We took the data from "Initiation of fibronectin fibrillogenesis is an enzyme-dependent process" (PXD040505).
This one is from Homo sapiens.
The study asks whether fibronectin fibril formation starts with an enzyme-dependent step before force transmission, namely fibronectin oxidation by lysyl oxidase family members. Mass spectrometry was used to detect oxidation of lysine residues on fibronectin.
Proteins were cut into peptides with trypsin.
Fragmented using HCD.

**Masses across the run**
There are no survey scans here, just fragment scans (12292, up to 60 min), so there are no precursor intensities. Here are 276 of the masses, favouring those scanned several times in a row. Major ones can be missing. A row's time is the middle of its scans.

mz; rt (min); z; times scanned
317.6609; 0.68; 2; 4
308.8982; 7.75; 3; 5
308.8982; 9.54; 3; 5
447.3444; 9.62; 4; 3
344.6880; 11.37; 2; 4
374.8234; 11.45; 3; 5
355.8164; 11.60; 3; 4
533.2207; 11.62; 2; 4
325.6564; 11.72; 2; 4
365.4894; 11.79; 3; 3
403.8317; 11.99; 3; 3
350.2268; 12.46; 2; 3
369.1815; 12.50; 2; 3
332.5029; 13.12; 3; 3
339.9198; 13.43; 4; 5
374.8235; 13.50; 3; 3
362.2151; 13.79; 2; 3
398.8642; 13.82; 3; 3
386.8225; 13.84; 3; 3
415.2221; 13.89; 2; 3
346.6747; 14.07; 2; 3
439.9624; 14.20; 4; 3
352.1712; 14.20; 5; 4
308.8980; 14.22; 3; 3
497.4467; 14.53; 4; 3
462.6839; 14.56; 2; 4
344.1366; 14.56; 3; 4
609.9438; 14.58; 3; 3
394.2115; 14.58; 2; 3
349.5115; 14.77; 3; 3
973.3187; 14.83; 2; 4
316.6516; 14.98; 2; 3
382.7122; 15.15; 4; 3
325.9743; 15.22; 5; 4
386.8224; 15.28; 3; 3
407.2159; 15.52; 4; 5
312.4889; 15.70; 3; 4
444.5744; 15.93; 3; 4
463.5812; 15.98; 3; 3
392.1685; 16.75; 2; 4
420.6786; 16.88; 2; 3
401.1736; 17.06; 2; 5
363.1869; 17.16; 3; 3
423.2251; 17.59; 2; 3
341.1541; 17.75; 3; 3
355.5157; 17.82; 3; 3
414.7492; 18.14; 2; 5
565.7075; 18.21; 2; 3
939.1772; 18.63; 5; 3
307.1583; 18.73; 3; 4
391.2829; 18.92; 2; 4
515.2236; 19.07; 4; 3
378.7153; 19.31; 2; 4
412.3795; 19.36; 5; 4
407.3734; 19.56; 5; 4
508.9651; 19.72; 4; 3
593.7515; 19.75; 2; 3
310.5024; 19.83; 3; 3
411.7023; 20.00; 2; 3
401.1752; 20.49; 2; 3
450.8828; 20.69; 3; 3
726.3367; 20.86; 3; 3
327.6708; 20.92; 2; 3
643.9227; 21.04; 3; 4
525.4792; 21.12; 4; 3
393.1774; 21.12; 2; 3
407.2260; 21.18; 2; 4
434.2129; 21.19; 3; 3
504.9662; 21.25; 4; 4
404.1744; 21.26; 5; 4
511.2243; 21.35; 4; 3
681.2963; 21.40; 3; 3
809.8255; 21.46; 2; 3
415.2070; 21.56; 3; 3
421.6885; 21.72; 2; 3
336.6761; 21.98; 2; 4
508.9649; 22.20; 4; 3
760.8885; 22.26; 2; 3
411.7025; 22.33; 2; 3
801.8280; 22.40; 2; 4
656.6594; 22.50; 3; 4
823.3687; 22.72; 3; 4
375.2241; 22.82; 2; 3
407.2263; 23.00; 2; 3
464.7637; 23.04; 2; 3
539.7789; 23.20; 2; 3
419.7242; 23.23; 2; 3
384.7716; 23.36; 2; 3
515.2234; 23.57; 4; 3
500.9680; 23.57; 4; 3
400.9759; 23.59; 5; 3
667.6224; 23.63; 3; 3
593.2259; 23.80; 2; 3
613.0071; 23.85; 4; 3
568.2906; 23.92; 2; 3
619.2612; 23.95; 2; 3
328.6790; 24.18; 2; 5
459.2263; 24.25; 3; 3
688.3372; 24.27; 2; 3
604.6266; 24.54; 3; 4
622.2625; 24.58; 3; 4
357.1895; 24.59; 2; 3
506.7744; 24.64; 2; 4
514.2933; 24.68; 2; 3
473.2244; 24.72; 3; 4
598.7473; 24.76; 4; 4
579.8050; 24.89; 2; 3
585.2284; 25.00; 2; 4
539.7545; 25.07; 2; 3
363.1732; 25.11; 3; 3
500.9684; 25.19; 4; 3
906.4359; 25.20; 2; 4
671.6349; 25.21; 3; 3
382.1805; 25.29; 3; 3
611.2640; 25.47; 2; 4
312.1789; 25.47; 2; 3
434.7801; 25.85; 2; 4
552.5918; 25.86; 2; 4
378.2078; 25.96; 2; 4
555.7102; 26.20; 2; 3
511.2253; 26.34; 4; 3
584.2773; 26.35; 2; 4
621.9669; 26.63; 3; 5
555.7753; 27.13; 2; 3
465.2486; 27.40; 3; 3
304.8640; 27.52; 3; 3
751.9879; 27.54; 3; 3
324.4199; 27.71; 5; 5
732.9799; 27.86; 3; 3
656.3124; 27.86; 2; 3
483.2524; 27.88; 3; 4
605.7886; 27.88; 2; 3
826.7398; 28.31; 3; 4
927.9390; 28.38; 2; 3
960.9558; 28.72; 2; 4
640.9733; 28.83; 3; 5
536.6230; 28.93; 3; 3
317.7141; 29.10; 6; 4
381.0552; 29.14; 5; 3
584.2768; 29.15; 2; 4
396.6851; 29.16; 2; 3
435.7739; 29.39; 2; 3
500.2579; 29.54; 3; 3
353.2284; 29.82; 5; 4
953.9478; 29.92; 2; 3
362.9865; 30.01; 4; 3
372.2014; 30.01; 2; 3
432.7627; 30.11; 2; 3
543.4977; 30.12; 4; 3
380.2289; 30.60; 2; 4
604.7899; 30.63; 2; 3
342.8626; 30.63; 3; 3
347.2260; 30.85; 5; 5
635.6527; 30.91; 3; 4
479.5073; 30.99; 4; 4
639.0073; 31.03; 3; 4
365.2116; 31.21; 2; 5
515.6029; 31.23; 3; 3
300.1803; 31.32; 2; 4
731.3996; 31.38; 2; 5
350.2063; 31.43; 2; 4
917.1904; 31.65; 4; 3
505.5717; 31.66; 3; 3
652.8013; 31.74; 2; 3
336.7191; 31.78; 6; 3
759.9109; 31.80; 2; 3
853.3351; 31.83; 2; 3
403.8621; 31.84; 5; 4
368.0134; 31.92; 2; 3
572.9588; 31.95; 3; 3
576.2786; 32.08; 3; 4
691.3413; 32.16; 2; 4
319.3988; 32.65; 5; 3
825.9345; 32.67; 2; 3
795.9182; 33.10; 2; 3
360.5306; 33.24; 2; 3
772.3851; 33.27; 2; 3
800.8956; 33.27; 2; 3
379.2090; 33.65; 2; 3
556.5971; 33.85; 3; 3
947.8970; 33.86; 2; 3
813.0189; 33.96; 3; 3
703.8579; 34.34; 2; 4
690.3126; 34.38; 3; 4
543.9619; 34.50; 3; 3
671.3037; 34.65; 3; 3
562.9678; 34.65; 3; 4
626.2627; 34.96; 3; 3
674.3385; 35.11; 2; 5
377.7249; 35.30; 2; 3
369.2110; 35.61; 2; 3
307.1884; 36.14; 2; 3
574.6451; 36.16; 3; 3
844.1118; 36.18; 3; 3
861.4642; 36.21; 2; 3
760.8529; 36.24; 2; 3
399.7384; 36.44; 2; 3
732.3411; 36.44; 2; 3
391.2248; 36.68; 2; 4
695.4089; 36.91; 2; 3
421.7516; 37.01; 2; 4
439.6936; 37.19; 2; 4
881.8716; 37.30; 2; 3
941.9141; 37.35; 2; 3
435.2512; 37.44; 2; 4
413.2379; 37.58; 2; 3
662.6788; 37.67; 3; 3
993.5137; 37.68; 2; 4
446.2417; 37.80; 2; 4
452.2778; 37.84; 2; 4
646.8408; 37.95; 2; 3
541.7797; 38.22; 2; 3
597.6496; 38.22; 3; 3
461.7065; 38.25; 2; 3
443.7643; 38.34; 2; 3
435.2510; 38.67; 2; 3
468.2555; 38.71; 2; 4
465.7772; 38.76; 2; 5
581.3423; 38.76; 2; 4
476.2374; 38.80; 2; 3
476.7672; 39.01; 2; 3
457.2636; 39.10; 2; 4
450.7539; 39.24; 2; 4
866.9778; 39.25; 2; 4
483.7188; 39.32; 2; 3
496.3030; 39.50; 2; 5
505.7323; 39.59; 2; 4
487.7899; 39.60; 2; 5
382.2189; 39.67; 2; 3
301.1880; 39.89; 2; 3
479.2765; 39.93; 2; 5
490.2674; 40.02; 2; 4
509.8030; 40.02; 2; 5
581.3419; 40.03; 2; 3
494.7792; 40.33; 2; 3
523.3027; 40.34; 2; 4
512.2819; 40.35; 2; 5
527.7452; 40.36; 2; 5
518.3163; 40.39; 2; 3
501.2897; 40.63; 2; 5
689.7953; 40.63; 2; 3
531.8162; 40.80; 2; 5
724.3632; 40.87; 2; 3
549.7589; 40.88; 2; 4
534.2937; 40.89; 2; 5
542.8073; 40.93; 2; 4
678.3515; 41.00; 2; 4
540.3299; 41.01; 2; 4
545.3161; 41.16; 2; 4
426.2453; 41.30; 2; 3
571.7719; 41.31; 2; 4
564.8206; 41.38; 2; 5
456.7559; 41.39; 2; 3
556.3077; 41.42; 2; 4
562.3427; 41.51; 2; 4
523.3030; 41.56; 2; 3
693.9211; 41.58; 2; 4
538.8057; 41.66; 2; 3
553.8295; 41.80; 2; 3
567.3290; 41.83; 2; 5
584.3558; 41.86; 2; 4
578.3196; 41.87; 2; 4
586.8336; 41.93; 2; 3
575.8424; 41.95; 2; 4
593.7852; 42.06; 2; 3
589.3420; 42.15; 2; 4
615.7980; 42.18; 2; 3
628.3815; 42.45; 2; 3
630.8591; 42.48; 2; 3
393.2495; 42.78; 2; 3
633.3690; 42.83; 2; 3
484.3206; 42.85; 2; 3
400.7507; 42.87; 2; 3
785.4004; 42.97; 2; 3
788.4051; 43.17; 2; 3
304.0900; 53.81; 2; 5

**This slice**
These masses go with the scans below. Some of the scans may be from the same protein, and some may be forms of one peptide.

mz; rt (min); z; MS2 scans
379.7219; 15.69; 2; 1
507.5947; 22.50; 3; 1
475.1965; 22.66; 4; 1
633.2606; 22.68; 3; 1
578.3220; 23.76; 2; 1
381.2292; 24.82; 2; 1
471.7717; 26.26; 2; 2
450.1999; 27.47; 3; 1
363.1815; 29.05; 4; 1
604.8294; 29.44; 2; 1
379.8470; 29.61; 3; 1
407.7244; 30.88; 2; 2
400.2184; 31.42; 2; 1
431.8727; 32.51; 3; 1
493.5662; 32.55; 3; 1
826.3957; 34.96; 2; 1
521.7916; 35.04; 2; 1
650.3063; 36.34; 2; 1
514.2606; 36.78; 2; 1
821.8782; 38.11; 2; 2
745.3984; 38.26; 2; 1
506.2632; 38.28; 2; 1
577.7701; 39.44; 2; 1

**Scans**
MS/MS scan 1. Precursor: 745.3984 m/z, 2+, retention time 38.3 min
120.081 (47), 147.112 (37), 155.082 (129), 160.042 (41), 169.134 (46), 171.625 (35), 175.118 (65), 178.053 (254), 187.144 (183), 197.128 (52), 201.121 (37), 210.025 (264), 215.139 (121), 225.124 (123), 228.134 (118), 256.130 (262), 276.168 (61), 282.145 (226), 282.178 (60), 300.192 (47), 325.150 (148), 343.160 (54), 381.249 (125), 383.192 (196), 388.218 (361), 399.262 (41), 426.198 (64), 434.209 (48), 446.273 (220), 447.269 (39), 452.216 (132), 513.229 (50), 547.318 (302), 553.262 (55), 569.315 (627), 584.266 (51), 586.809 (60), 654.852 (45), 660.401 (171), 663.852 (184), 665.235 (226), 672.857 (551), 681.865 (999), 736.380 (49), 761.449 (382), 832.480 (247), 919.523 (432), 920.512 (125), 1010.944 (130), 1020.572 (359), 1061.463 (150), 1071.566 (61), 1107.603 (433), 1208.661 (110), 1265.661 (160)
Proposed peptide: [+27.9949]-VPGTSTSATLTGLTR (highly likely, 90%)
Source protein: Fibronectin (FN1, P02751)
Interpreted peaks:
175.118,y1
276.168,y2
446.273,y4
547.318,y5
660.401,y6
761.449,y7
832.480,y8
919.523,y9
1020.572,y10
1107.603,y11
1208.661,y12
1265.661,y13
681.865,y14++
225.124,b2
282.145,b3
383.192,b4
672.857,y14-H2O++
452.216,b5-H2O
553.262,b6-H2O
197.128,a2
736.380,precursor-H2O++
155.082,PG internal
187.144,TL-CO internal
215.139,TL internal
256.130,PGT internal
343.160,PGTS internal

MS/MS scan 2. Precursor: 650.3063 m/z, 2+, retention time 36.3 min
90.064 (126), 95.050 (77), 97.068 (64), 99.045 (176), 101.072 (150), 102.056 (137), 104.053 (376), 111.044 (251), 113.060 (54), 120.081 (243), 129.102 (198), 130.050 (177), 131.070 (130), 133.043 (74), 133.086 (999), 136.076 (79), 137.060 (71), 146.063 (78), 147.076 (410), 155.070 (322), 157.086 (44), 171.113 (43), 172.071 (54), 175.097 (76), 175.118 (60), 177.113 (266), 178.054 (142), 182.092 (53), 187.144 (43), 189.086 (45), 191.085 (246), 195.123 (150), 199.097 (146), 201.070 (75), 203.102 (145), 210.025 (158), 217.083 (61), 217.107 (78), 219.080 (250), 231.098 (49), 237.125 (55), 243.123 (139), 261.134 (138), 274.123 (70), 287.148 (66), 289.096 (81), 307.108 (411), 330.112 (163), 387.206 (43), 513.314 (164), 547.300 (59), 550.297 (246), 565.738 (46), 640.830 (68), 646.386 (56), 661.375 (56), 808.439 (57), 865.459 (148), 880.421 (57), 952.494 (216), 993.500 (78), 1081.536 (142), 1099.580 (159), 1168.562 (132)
Proposed peptide: MSESGFKLLC[+57.0215]Q (almost certain, 99%)
Source protein: Fibronectin (FN1, P02751)
Interpreted peaks:
147.076,y1
307.108,y2
661.375,y5
808.439,y6
865.459,y7
952.494,y8
1081.536,y9
1168.562,y10
219.080,b2
880.421,b8
993.500,b9
130.050,y1-NH3
289.096,y2-H2O
201.070,b2-H2O
330.112,b3-H2O
191.085,a2
387.206,LLC[+57.0215] internal
101.072,Q immonium
102.056,E immonium
104.053,M immonium
120.081,F immonium
133.043,C(cam) immonium

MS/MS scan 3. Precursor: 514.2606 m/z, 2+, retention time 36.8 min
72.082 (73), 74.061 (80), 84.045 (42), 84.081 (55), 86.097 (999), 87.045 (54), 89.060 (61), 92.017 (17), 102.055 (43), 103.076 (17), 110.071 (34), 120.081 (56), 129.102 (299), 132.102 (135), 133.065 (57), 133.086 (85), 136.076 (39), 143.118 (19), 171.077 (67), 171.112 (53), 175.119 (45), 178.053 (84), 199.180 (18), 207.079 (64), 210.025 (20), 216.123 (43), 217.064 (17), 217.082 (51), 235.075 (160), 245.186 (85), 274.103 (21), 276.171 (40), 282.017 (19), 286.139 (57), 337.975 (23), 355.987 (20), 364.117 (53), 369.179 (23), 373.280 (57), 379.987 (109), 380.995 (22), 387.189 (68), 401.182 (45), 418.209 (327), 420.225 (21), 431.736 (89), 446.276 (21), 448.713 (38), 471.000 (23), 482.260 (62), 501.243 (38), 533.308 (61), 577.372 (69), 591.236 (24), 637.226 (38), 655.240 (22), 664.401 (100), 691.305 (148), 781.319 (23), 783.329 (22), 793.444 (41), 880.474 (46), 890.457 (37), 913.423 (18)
Proposed peptide: M[+15.9949]SESGFKLL (almost certain, 99%)
Source protein: Fibronectin (FN1, P02751)
Interpreted peaks:
132.102,y1
245.186,y2
373.280,y3
577.372,y5
664.401,y6
793.444,y7
880.474,y8
235.075,b2
364.117,b3
655.240,b6
783.329,b7
448.713,b8++
431.736,y8-H2O++
171.077,b2-CH4SO
217.064,b2-H2O
591.236,b6-CH4SO
637.226,b6-H2O
207.079,a2
482.260,precursor-CH4SO++
217.082,SE internal
274.103,ESG internal
276.171,FK internal
420.225,SGFK internal
446.276,GFKL internal
84.045,E-H2O immonium
84.081,K-NH3 immonium
86.097,L/I immonium
102.055,E immonium
120.081,F immonium

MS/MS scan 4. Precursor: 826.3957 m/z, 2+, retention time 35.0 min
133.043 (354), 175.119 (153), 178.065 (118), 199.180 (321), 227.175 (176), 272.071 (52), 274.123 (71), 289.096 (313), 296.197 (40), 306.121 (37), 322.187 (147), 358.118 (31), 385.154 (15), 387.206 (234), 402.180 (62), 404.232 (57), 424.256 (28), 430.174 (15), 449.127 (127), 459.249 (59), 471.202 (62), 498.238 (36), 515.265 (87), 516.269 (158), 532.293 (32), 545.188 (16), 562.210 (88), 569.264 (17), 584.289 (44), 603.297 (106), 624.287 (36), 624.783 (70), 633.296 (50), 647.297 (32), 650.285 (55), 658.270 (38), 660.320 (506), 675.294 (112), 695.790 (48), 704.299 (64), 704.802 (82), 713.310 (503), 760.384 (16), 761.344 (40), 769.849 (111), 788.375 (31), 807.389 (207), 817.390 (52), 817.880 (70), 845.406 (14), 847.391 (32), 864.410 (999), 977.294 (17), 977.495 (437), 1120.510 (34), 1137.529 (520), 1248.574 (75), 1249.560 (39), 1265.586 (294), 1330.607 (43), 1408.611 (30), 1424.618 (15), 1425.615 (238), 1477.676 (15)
Proposed peptide: LLC[+57.0215]QC[+57.0215]LGFGSGHFR (almost certain, 99%)
Source protein: Fibronectin (FN1, P02751)
Interpreted peaks:
175.119,y1
322.187,y2
459.249,y3
516.269,y4
603.297,y5
660.320,y6
807.389,y7
864.410,y8
977.495,y9
1137.529,y10
569.264,y10++
1265.586,y11
633.296,y11++
1425.615,y12
713.310,y12++
769.849,y13++
227.175,b2
387.206,b3
515.265,b4
675.294,b5
788.375,b6
845.406,b7
1330.607,b12
1477.676,b13
847.391,y8-NH3
1120.510,y10-NH3
624.287,y11-H2O++
624.783,y11-NH3++
704.299,y12-H2O++
704.802,y12-NH3++
761.344,y13-NH3++
498.238,b4-NH3
658.270,b5-NH3
199.180,a2
647.297,a5
760.384,a6
817.390,precursor-H2O++
817.880,precursor-NH3++
274.123,LC[+57.0215] internal
289.096,C[+57.0215]Q internal
402.180,LC[+57.0215]Q internal
449.127,C[+57.0215]QC[+57.0215] internal
562.210,LC[+57.0215]QC[+57.0215] internal
133.043,C(cam) immonium

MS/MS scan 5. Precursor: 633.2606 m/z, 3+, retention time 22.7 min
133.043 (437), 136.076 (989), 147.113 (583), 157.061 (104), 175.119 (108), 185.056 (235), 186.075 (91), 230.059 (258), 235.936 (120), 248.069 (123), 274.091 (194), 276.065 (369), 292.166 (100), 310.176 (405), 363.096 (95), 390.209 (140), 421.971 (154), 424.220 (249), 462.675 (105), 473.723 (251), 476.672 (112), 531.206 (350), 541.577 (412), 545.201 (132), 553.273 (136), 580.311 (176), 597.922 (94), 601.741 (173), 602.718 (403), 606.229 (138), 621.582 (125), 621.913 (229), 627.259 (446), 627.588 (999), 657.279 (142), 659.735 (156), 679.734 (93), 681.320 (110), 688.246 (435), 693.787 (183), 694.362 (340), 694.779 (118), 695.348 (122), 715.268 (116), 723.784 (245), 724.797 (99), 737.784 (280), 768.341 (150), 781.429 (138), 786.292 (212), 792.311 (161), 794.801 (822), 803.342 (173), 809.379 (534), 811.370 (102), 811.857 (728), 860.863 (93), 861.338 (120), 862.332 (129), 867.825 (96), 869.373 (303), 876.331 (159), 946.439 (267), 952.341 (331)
Proposed peptide: C[+57.0215]DSSRWC[+57.0215]HDNGVNYK (almost certain, 99%)
Source protein: Fibronectin (FN1, P02751)
Interpreted peaks:
147.113,y1
310.176,y2
424.220,y3
580.311,y5
694.362,y6
809.379,y7
946.439,y8
473.723,y8++
768.341,y12++
811.857,y13++
541.577,y13+++
869.373,y14++
276.065,b2
363.096,b3
606.229,b5
792.311,b6
952.341,b7
476.672,b7++
545.201,b8++
602.718,b9++
659.735,b10++
688.246,b11++
737.784,b12++
794.801,b13++
876.331,b14++
292.166,y2-H2O
803.342,y13-NH3++
860.863,y14-NH3++
679.734,b11-NH3++
786.292,b13-NH3++
867.825,b14-NH3++
133.043,a1
248.069,a2
627.259,precursor-H2O+++
627.588,precursor-NH3+++
136.076,Y immonium

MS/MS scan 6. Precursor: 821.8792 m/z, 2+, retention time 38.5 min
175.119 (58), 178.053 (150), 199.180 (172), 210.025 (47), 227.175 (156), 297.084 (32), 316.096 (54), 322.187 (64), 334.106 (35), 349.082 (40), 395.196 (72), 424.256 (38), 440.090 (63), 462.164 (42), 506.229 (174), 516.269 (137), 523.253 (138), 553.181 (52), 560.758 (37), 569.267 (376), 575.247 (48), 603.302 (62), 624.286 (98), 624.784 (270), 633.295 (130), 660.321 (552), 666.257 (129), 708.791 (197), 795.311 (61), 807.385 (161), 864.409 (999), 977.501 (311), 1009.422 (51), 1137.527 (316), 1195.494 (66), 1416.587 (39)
Against scan 4, the neutral mass is about 9.03 Da lighter. Recurring here: scan 4's y5, y6, y7, y8, y9, y10, y10++ and y11++. Moved by the same mass, divided by the ion's charge: that scan's b4 to 506.229, b5 to 666.257, y12 to 1416.587, y12++ to 708.791.
Proposed peptide: LLC[+47.9847]QC[+57.0215]LGFGSGHFR (highly likely, 90%)
Source protein: Fibronectin (FN1, P02751)
Interpreted peaks:
175.119,y1
322.187,y2
516.269,y4
603.302,y5
660.321,y6
807.385,y7
864.409,y8
977.501,y9
1137.527,y10
569.267,y10++
633.295,y11++
1416.587,y12
708.791,y12++
227.175,b2
506.229,b4
666.257,b5
395.196,y7-H2O++
560.758,y10-NH3++
624.286,y11-H2O++
624.784,y11-NH3++
199.180,a2
440.090,C[+47.9847]QC[+57.0215] internal

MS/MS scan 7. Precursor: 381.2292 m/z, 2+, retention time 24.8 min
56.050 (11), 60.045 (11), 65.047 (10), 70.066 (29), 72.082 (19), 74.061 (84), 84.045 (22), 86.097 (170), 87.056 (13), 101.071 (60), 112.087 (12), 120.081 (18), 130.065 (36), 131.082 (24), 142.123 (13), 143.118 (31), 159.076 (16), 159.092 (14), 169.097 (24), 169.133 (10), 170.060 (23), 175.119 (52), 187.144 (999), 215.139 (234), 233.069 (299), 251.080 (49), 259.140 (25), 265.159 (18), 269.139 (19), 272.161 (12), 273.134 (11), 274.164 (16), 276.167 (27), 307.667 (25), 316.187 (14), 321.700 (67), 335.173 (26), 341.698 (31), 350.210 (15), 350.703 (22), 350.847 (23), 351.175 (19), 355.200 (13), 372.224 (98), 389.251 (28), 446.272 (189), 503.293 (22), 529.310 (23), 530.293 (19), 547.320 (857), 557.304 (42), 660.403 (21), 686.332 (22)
Relative to scan 1, this peptide measures about 728.34 Da lighter. Recurring here: scan 1's y1, y2, y4, y5 and y6.
Proposed peptide: TLTGLTR (almost certain, 99%)
Source protein: Fibronectin (FN1, P02751)
Interpreted peaks:
175.119,y1
276.167,y2
389.251,y3
446.272,y4
547.320,y5
274.164,y5++
660.403,y6
215.139,b2
316.187,b3
259.140,y2-NH3
529.310,y5-H2O
530.293,y5-NH3
265.159,y5-H2O++
321.700,y6-H2O++
355.200,b4-H2O
74.061,a1
187.144,a2
372.224,precursor-H2O++
131.082,TG-CO internal
159.076,TG internal
272.161,LTG internal
86.097,L/I immonium
112.087,R-NH3 immonium

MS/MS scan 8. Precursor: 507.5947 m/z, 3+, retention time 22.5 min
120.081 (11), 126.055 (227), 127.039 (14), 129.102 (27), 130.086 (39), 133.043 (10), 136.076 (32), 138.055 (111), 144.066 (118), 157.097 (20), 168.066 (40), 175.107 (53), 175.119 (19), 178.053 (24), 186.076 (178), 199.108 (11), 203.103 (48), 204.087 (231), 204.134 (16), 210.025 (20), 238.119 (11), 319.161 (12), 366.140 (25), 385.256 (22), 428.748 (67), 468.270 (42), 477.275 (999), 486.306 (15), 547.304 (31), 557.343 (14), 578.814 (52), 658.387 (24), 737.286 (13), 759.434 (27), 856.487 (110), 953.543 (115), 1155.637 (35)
Proposed peptide: TTPPTTATPIR, carrying O-linked sugar of composition HexNAc1Hex1 (+365.132 Da) at an undetermined site (highly likely, 90%)
Source protein: Fibronectin (FN1, P02751)
Interpreted peaks:
175.119,y1
385.256,y3
486.306,y4
557.343,y5
658.387,y6
759.434,y7
856.487,y8
428.748,y8++
953.543,y9
477.275,y9++
203.103,b2
468.270,y9-H2O++
175.107,a2
138.055,ox HexNAc fragment
144.066,ox HexNAc fragment
168.066,ox HexNAc-2H2O
186.076,ox HexNAc-H2O
204.087,ox HexNAc
366.140,ox HexHexNAc
1155.637,Y0
199.108,TP internal

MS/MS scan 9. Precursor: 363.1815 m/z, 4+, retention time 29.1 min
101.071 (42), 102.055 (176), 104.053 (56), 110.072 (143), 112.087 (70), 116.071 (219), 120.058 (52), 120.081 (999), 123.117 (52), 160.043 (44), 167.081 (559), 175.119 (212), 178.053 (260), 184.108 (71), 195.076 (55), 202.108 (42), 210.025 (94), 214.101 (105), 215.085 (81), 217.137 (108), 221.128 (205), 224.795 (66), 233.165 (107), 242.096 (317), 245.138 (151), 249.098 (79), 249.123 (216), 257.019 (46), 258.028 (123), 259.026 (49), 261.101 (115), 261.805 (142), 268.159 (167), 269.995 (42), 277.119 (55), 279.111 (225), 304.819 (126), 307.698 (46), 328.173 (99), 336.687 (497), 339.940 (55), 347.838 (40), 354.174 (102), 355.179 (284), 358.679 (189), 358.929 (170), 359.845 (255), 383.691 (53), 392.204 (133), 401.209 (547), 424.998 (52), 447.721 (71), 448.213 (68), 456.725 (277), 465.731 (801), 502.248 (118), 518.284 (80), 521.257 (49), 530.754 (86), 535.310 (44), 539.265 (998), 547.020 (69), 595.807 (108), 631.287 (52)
Proposed peptide: QMIFEEHGFRR (almost certain, 99%)
Source protein: Fibronectin (FN1, P02751)
Interpreted peaks:
175.119,y1
535.310,y4
268.159,y4++
336.687,y5++
224.795,y5+++
401.209,y6++
465.731,y7++
539.265,y8++
359.845,y8+++
595.807,y9++
518.284,y4-NH3
328.173,y5-NH3++
392.204,y6-H2O++
456.725,y7-H2O++
530.754,y8-NH3++
242.096,b2-H2O
355.179,b3-H2O
502.248,b4-H2O
631.287,b5-H2O
101.071,a1
358.679,precursor-H2O++++
358.929,precursor-NH3++++
249.123,FE-CO internal
277.119,FE internal
102.055,E immonium
104.053,M immonium
110.072,H immonium
112.087,R-NH3 immonium
120.081,F immonium

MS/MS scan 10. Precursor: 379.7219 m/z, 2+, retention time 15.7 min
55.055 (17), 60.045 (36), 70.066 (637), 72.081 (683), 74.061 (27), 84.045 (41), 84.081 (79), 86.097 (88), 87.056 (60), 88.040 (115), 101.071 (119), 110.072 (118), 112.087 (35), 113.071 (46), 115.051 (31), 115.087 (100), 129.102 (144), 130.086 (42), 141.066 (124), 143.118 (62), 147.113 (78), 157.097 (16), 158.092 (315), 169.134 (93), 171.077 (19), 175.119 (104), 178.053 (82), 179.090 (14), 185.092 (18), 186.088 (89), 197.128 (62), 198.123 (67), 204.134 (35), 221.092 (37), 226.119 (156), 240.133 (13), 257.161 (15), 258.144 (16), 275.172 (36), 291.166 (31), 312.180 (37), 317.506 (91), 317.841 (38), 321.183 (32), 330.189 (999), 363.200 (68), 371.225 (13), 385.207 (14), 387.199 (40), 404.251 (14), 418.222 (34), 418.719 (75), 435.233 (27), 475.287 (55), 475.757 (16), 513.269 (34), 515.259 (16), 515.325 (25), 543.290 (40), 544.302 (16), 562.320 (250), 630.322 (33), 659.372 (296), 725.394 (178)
Proposed peptide: VPSTVQK (almost certain, 99%)
Source protein: Fibronectin (FN1, P02751)
Interpreted peaks:
147.113,y1
275.172,y2
475.287,y4
562.320,y5
659.372,y6
330.189,y6++
197.128,b2
385.207,b4
129.102,y1-H2O
130.086,y1-NH3
257.161,y2-H2O
258.144,y2-NH3
321.183,y6-H2O++
169.134,a2
157.097,PS-CO internal
185.092,PS internal
513.269,PSTVQ internal
60.045,S immonium
70.066,P immonium
72.081,V immonium
74.061,T immonium
84.045,Q-NH3 immonium
84.081,K-NH3 immonium
101.071,Q immonium

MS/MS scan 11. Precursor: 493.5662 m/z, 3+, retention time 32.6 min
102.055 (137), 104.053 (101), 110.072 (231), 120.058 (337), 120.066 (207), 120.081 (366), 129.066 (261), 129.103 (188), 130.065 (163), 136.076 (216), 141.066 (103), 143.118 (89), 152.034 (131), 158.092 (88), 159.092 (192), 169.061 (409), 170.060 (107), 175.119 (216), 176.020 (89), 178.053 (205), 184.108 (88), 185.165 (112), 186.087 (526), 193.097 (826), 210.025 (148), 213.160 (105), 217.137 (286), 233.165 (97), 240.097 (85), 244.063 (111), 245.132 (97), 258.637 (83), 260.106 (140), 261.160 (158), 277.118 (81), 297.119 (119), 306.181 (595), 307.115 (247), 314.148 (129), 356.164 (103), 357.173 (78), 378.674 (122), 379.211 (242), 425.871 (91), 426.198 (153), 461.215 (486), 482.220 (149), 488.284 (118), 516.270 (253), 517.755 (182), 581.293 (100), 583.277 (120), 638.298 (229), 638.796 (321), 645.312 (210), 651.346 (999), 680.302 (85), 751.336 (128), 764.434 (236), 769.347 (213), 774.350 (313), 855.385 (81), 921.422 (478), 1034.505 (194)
Proposed peptide: GQQMIFEEHGFR (almost certain, 99%)
Source protein: Fibronectin (FN1, P02751)
Interpreted peaks:
175.119,y1
379.211,y3
516.270,y4
258.637,y4++
645.312,y5
774.350,y6
921.422,y7
461.215,y7++
1034.505,y8
517.755,y8++
583.277,y9++
186.087,b2
314.148,b3
378.674,y6-H2O++
638.298,y10-H2O++
638.796,y10-NH3++
169.061,b2-NH3
297.119,b3-NH3
158.092,a2
102.055,E immonium
104.053,M immonium
110.072,H immonium
120.081,F immonium

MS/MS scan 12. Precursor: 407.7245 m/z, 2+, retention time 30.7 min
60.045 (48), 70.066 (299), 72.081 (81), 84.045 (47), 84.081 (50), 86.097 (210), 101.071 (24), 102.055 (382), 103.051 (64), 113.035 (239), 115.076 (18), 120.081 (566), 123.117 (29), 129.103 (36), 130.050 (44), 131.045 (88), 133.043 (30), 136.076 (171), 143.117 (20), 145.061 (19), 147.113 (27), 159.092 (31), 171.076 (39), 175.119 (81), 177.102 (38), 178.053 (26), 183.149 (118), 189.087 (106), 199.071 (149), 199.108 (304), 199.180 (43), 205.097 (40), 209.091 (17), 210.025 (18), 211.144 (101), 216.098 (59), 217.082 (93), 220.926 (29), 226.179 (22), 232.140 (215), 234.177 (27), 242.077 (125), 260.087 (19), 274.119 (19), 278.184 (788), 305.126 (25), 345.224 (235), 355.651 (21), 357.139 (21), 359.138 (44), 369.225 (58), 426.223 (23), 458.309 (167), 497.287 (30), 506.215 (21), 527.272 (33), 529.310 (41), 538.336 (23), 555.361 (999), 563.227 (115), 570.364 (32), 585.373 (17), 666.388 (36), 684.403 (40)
Proposed peptide: [+43.0058]-SEPLIGR (highly likely, 90%)
Source protein: Fibronectin (FN1, P02751)
Interpreted peaks:
175.119,y1
232.140,y2
345.224,y3
458.309,y4
555.361,y5
278.184,y5++
684.403,y6
131.045,b1
260.087,b2
357.139,b3
538.336,y5-NH3
666.388,y6-H2O
242.077,b2-H2O
103.051,a1
183.149,PL-CO internal
211.144,PL internal
60.045,S immonium
70.066,P immonium
84.045,E-H2O immonium
86.097,L/I immonium
102.055,E immonium

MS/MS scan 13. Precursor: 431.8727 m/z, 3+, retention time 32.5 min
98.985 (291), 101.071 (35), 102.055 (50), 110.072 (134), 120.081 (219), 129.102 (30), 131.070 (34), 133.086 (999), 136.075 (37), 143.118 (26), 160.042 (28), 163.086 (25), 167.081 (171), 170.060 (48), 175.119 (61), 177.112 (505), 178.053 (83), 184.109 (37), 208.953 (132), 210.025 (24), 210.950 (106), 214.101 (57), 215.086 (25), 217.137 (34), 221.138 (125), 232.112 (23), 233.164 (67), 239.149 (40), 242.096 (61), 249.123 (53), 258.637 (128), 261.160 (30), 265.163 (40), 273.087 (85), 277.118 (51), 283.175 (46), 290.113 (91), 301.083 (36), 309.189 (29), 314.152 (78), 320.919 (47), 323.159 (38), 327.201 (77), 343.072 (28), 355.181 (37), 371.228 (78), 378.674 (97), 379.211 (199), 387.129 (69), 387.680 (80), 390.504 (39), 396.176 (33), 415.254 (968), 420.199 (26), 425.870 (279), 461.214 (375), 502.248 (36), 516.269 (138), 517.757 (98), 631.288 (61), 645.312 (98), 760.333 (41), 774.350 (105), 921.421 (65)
Compared with scan 9, the neutral mass is about 156.10 Da lighter. Recurring here: scan 9's y1. Shifted by that mass, divided by the ion's charge: that scan's y4 to 379.211 (y3 here), y5++ to 258.637 (y4++ here), y6++ to 323.159 (y5++ here), y7++ to 387.680 (y6++ here), y8++ to 461.214 (y7++ here).
Proposed peptide: QMIFEEHGFR (almost certain, 99%)
Source protein: Fibronectin (FN1, P02751)
Interpreted peaks:
175.119,y1
379.211,y3
516.269,y4
258.637,y4++
645.312,y5
323.159,y5++
774.350,y6
387.680,y6++
921.421,y7
461.214,y7++
517.757,y8++
314.152,y5-H2O++
378.674,y6-H2O++
242.096,b2-H2O
355.181,b3-H2O
502.248,b4-H2O
631.288,b5-H2O
760.333,b6-H2O
101.071,a1
232.112,a2
425.870,precursor-H2O+++
102.055,E immonium
110.072,H immonium
120.081,F immonium

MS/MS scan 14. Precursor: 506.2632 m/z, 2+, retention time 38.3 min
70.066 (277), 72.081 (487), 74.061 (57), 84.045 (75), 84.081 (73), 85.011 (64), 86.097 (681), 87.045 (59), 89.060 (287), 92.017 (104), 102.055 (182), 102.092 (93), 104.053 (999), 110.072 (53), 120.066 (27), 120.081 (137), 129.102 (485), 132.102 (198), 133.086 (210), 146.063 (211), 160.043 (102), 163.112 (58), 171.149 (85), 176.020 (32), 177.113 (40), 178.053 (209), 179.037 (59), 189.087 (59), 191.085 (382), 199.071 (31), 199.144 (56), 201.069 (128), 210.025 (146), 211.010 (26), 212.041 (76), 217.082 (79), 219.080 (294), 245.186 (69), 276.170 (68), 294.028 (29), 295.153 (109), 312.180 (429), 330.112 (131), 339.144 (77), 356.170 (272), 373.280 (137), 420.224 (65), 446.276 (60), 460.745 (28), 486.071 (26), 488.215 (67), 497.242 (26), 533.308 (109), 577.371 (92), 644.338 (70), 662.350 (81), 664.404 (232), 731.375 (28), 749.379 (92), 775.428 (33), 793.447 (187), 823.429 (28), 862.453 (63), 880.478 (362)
Against scan 3, the neutral mass is about 15.99 Da lighter. Shared peaks include that scan's y1, y2, y3, y5, y6, y7 and y8. Shifted by that mass: that scan's b2 to 219.080.
Proposed peptide: MSESGFKLL (almost certain, 99%)
Source protein: Fibronectin (FN1, P02751)
Interpreted peaks:
132.102,y1
245.186,y2
373.280,y3
577.371,y5
664.404,y6
793.447,y7
880.478,y8
219.080,b2
775.428,y7-H2O
201.069,b2-H2O
330.112,b3-H2O
191.085,a2
189.087,SE-CO internal
199.071,SE-H2O internal
217.082,SE internal
276.170,FK internal
420.224,SGFK internal
446.276,GFKL internal
84.045,E-H2O immonium
84.081,K-NH3 immonium
86.097,L/I immonium
102.055,E immonium
104.053,M immonium
120.081,F immonium

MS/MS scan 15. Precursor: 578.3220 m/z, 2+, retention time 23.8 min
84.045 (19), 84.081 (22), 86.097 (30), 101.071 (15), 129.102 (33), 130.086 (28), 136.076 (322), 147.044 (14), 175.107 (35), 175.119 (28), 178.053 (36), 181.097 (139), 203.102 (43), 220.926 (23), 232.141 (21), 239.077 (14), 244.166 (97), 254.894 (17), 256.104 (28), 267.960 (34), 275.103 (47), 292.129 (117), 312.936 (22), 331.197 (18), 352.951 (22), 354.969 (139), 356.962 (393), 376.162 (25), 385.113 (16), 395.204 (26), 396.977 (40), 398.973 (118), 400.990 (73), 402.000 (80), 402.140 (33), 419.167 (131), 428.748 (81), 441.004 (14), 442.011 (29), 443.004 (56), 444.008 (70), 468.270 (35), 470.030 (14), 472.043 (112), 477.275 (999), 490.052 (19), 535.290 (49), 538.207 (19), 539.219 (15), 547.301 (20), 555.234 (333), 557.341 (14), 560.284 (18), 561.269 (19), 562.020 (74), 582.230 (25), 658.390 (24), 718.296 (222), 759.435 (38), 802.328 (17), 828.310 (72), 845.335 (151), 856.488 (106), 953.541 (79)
Proposed peptide: TTPPTTATPIR (almost certain, 99%)
Source protein: Fibronectin (FN1, P02751)
Interpreted peaks:
175.119,y1
557.341,y5
658.390,y6
759.435,y7
856.488,y8
428.748,y8++
953.541,y9
477.275,y9++
203.102,b2
468.270,y9-H2O++
175.107,a2
86.097,L/I immonium

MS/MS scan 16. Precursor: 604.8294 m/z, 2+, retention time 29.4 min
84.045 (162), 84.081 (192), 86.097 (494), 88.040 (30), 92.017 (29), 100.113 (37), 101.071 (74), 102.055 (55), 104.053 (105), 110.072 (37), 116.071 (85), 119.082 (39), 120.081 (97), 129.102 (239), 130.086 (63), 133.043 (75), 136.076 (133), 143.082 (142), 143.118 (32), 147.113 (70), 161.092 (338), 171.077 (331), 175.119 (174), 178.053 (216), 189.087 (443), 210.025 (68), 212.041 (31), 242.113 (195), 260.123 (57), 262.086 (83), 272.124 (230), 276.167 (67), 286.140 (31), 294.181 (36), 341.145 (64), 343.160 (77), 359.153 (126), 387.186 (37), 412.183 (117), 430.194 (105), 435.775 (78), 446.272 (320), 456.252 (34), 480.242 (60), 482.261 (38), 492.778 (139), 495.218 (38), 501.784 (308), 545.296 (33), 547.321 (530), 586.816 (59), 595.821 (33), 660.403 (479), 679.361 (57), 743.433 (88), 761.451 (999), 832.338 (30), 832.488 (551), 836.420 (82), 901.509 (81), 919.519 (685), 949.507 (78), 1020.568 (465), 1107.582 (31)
Against scan 7, the neutral mass is about 447.20 Da heavier. Shared peaks include scan 7's y1, y2, y4, y5 and y6.
Proposed peptide: TSTSATLTGLTR (almost certain, 99%)
Source protein: Fibronectin (FN1, P02751)
Interpreted peaks:
175.119,y1
276.167,y2
446.272,y4
547.321,y5
660.403,y6
761.451,y7
832.488,y8
919.519,y9
1020.568,y10
189.087,b2
901.509,y9-H2O
501.784,y10-H2O++
545.296,y11-H2O++
171.077,b2-H2O
272.124,b3-H2O
359.153,b4-H2O
430.194,b5-H2O
161.092,a2
595.821,precursor-H2O++
242.113,TSA-H2O internal
260.123,TSA internal
86.097,L/I immonium

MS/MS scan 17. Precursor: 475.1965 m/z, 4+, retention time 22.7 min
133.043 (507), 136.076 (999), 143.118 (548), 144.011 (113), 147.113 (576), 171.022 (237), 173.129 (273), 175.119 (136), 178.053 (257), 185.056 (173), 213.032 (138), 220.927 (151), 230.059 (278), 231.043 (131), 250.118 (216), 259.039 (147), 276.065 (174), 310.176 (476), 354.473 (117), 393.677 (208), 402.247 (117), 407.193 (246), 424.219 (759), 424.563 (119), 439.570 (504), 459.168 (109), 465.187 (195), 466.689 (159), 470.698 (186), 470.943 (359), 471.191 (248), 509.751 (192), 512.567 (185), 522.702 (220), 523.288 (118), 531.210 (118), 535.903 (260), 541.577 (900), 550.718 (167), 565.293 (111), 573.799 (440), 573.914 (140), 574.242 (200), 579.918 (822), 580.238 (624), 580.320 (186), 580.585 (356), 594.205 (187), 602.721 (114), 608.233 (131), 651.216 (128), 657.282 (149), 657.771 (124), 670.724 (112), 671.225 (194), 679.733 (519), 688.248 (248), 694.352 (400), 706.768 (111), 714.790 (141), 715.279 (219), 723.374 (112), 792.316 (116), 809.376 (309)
Same neutral mass as scan 5, at another charge and at about the same time. Shared peaks include that scan's b9++, b11++, y1, y2, y3, y6, y7 and y13+++.
Proposed peptide: C[+57.0215]DSSRWC[+57.0215]HDNGVNYK (almost certain, 99%)
Source protein: Fibronectin (FN1, P02751)
Interpreted peaks:
147.113,y1
310.176,y2
424.219,y3
523.288,y4
694.352,y6
809.376,y7
512.567,y12+++
541.577,y13+++
579.918,y14+++
276.065,b2
792.316,b6
602.721,b9++
688.248,b11++
459.168,b11+++
407.193,y3-NH3
594.205,b9-NH3++
679.733,b11-NH3++
133.043,a1
470.698,precursor-H2O++++
470.943,precursor-NH3++++
136.076,Y immonium
471.191,precursor-NH3++++ 13C

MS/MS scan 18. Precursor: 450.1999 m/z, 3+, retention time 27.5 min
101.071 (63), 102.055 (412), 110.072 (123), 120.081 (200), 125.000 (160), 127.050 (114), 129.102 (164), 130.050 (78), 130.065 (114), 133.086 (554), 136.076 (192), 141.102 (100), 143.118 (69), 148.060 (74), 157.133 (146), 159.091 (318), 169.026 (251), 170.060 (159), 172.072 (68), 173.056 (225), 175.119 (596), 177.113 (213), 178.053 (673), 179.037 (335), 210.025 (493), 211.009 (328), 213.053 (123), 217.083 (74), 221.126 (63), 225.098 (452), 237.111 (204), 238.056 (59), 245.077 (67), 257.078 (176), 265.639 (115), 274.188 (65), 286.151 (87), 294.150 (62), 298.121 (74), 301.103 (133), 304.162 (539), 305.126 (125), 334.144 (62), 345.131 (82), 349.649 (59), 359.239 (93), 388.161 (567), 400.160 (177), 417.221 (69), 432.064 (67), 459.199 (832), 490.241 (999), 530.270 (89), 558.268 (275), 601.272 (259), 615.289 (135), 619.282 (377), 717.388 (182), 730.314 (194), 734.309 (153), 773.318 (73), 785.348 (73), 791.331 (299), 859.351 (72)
Proposed peptide: SHYAVGDEWER (almost certain, 99%)
Source protein: Fibronectin (FN1, P02751)
Interpreted peaks:
175.119,y1
304.162,y2
490.241,y3
619.282,y4
734.309,y5
791.331,y6
225.098,b2
388.161,b3
459.199,b4
558.268,b5
615.289,b6
730.314,b7
859.351,b8
286.151,y2-H2O
237.111,y3-NH3++
601.272,y4-H2O
773.318,y6-H2O
530.270,a5
173.056,GD internal
217.083,DE-CO internal
245.077,DE internal
102.055,E immonium
110.072,H immonium
136.076,Y immonium
159.091,W immonium

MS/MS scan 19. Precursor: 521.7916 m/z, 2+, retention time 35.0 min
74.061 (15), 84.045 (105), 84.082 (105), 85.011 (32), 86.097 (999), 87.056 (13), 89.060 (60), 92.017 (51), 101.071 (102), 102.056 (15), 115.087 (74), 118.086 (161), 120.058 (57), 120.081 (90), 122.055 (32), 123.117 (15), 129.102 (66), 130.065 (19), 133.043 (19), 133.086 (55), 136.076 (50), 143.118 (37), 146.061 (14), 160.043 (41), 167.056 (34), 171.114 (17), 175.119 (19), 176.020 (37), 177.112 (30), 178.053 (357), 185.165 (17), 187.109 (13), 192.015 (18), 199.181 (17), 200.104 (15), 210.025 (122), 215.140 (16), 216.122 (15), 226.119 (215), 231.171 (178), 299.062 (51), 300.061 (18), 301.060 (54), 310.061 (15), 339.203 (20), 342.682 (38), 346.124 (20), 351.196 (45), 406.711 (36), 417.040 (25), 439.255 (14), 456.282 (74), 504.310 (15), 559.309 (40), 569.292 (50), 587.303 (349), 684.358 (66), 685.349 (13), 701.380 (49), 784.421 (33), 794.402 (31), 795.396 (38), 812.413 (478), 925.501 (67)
Proposed peptide: KTDELPQLV (highly likely, 95%)
Source protein: Fibronectin (FN1, P02751)
Interpreted peaks:
118.086,y1
231.171,y2
456.282,y4
587.303,b5
684.358,b6
342.682,b6++
812.413,b7
406.711,b7++
925.501,b8
439.255,y4-NH3
569.292,b5-H2O
794.402,b7-H2O
559.309,a5
784.421,a7
226.119,PQ internal
339.203,LPQ internal
346.124,TDE internal
74.061,T immonium
84.045,E-H2O immonium
84.082,K-NH3 immonium
86.097,L/I immonium
101.071,Q immonium
102.056,E immonium

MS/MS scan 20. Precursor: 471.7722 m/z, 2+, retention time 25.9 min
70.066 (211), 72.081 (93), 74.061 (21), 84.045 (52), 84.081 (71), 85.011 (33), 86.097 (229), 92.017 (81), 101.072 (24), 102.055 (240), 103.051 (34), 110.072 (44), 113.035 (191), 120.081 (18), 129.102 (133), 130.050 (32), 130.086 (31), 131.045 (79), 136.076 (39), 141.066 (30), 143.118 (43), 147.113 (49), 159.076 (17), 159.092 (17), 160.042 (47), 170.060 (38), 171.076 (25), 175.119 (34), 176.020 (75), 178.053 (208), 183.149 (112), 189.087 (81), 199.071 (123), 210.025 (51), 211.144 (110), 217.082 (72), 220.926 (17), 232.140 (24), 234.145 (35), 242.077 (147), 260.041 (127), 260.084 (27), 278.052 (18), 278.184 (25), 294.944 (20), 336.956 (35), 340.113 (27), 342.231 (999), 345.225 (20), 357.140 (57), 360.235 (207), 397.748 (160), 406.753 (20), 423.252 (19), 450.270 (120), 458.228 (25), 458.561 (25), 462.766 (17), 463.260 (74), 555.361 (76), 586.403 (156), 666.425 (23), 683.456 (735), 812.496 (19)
Against scan 12, this peptide measures about 128.10 Da heavier. Shared peaks include scan 12's b1 and b3. Moved by the same mass, divided by the ion's charge: that scan's y2 to 360.235 (y3 here), y4 to 586.403 (y5 here), y5 to 683.456 (y6 here), y5++ to 342.231 (y6++ here), y6 to 812.496 (y7 here).
Proposed peptide: [+43.0058]-SEPLIGRK (highly likely, 90%)
Source protein: Fibronectin (FN1, P02751)
Interpreted peaks:
147.113,y1
360.235,y3
586.403,y5
683.456,y6
342.231,y6++
812.496,y7
406.753,y7++
131.045,b1
357.140,b3
129.102,y1-H2O
130.086,y1-NH3
666.425,y6-NH3
397.748,y7-H2O++
242.077,b2-H2O
103.051,a1
462.766,precursor-H2O++
463.260,precursor-NH3++
183.149,PL-CO internal
211.144,PL internal
70.066,P immonium
84.045,E-H2O immonium
84.081,K-NH3 immonium
86.097,L/I immonium
102.055,E immonium

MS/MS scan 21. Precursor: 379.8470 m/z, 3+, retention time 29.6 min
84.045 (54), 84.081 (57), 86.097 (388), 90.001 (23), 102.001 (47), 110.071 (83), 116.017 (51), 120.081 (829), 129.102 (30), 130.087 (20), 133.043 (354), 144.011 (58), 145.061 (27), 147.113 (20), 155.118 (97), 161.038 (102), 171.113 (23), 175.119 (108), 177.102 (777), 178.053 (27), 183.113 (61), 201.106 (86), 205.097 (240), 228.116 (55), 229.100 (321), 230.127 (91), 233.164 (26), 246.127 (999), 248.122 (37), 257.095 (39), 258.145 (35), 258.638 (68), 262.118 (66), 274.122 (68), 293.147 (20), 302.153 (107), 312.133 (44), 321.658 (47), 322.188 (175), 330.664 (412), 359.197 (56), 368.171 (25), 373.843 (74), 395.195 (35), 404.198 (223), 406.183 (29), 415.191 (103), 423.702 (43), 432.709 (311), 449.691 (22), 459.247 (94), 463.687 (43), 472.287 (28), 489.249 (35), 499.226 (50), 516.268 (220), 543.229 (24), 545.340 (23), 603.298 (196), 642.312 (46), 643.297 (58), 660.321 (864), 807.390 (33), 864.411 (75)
Relative to scan 4, this peptide measures about 514.26 Da lighter. Recurring here: scan 4's y1, y2, y3, y4, y5, y6, y7 and y8. Shifted by that mass: scan 4's b6 to 274.122 (b2 here).
Proposed peptide: C[+57.0215]LGFGSGHFR (almost certain, 99%)
Source protein: Fibronectin (FN1, P02751)
Interpreted peaks:
175.119,y1
322.188,y2
459.247,y3
230.127,y3++
516.268,y4
258.638,y4++
603.298,y5
302.153,y5++
660.321,y6
330.664,y6++
807.390,y7
404.198,y7++
864.411,y8
432.709,y8++
489.249,y9++
274.122,b2
293.147,y5-H2O++
642.312,y6-H2O
643.297,y6-NH3
321.658,y6-H2O++
395.195,y7-H2O++
423.702,y8-H2O++
133.043,a1
246.127,a2
373.843,precursor-H2O+++
145.061,GS internal
171.113,LG internal
177.102,GF-CO internal
205.097,GF internal
262.118,GFG internal
86.097,L/I immonium
110.071,H immonium
120.081,F immonium

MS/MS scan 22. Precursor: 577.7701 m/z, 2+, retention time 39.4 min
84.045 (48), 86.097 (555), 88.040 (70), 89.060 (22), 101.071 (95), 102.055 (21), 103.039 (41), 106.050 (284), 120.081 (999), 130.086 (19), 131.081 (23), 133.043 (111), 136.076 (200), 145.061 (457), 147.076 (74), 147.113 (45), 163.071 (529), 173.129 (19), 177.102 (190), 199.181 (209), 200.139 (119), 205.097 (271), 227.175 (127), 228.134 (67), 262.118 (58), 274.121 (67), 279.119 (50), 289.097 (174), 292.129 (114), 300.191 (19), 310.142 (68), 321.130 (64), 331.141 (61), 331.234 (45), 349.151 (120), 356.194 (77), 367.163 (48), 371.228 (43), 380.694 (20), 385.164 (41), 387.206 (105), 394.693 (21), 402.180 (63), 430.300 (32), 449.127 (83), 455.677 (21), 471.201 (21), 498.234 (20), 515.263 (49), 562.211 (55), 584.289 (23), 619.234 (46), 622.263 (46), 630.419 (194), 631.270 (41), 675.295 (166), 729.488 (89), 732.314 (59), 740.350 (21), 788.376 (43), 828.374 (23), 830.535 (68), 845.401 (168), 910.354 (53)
Relative to scan 4, the neutral mass is about 497.25 Da lighter. The peaks in common include that scan's b2, b3, b4, b5, b6 and b7. Moved by the same mass: that scan's y5 to 106.050 (y1 here), y6 to 163.071 (y2 here), y7 to 310.142 (y3 here), y8 to 367.163 (y4 here).
Proposed peptide: LLC[+57.0215]QC[+57.0215]LGFGS (almost certain, 99%)
Source protein: Fibronectin (FN1, P02751)
Interpreted peaks:
106.050,y1
163.071,y2
310.142,y3
367.163,y4
227.175,b2
387.206,b3
515.263,b4
675.295,b5
788.376,b6
845.401,b7
88.040,y1-H2O
145.061,y2-H2O
292.129,y3-H2O
349.151,y4-H2O
622.263,y6-H2O
910.354,y8-H2O
498.234,b4-NH3
828.374,b7-NH3
199.181,a2
177.102,GF-CO internal
205.097,GF internal
262.118,GFG internal
274.121,LC[+57.0215] internal
289.097,C[+57.0215]Q internal
331.141,C[+57.0215]LG internal
402.180,LC[+57.0215]Q internal
449.127,C[+57.0215]QC[+57.0215] internal
562.211,LC[+57.0215]QC[+57.0215] internal
84.045,Q-NH3 immonium
86.097,L/I immonium
101.071,Q immonium
120.081,F immonium
133.043,C(cam) immonium

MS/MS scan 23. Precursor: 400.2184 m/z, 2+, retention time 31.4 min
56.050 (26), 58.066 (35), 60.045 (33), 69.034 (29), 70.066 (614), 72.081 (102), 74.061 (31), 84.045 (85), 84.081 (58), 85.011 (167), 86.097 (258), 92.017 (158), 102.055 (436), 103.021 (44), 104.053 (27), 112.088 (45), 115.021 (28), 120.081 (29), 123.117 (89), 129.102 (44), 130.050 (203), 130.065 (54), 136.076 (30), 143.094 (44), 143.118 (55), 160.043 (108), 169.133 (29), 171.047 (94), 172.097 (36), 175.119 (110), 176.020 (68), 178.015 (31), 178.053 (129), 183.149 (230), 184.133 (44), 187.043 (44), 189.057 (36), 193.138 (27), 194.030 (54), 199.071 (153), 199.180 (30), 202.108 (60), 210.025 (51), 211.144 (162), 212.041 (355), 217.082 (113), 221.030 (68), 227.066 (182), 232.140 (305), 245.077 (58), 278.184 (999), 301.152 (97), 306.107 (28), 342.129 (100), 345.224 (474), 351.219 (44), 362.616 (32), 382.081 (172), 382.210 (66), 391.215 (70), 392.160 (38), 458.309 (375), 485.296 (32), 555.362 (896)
Relative to scan 12, this peptide measures about 15.01 Da lighter. The peaks in common include scan 12's y1, y2, y3, y4, y5 and y5++. Shifted by that mass: that scan's b2 to 245.077, b3 to 342.129.
Proposed peptide: [+27.9949]-SEPLIGR (highly likely, 90%)
Source protein: Fibronectin (FN1, P02751)
Interpreted peaks:
175.119,y1
232.140,y2
345.224,y3
458.309,y4
555.362,y5
278.184,y5++
245.077,b2
342.129,b3
227.066,b2-H2O
217.082,a2
391.215,precursor-H2O++
183.149,PL-CO internal
211.144,PL internal
60.045,S immonium
70.066,P immonium
84.045,E-H2O immonium
86.097,L/I immonium
102.055,E immonium
112.088,R-NH3 immonium

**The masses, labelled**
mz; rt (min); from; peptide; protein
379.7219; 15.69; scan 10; VPSTVQK; FN1
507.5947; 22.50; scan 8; TTPPTTATPIR and O-linked sugar of composition HexNAc1Hex1 (+365.132 Da), position not fixed by the fragments; FN1
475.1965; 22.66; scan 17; C[+57.0215]DSSRWC[+57.0215]HDNGVNYK; FN1
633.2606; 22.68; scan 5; C[+57.0215]DSSRWC[+57.0215]HDNGVNYK; FN1
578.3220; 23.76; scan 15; TTPPTTATPIR; FN1
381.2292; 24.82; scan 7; TLTGLTR; FN1
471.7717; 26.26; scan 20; [+43.0058]-SEPLIGRK; FN1
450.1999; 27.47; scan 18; SHYAVGDEWER; FN1
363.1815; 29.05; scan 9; QMIFEEHGFRR; FN1
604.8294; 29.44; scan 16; TSTSATLTGLTR; FN1
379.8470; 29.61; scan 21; C[+57.0215]LGFGSGHFR; FN1
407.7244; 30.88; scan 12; [+43.0058]-SEPLIGR; FN1
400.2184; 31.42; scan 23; [+27.9949]-SEPLIGR; FN1
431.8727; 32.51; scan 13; QMIFEEHGFR; FN1
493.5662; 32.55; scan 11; GQQMIFEEHGFR; FN1
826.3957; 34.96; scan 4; LLC[+57.0215]QC[+57.0215]LGFGSGHFR; FN1
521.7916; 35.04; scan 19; KTDELPQLV; FN1
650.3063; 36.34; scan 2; MSESGFKLLC[+57.0215]Q; FN1
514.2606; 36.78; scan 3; M[+15.9949]SESGFKLL; FN1
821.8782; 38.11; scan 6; LLC[+47.9847]QC[+57.0215]LGFGSGHFR; FN1
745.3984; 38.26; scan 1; [+27.9949]-VPGTSTSATLTGLTR; FN1
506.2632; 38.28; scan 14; MSESGFKLL; FN1
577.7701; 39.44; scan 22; LLC[+57.0215]QC[+57.0215]LGFGS; FN1

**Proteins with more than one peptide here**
- Scans 1, 2, 3, 4, 5, 6, 7, 8, 9, 10, 11, 12, 13, 14, 15, 16, 17, 18, 19, 20, 21, 22 and 23: 18 peptides of Fibronectin (FN1, P02751). These scans cover residues 2073-2089, 2104-2110, 2138-2161, 2241-2255 and 2304-2350 of its 2477 residues.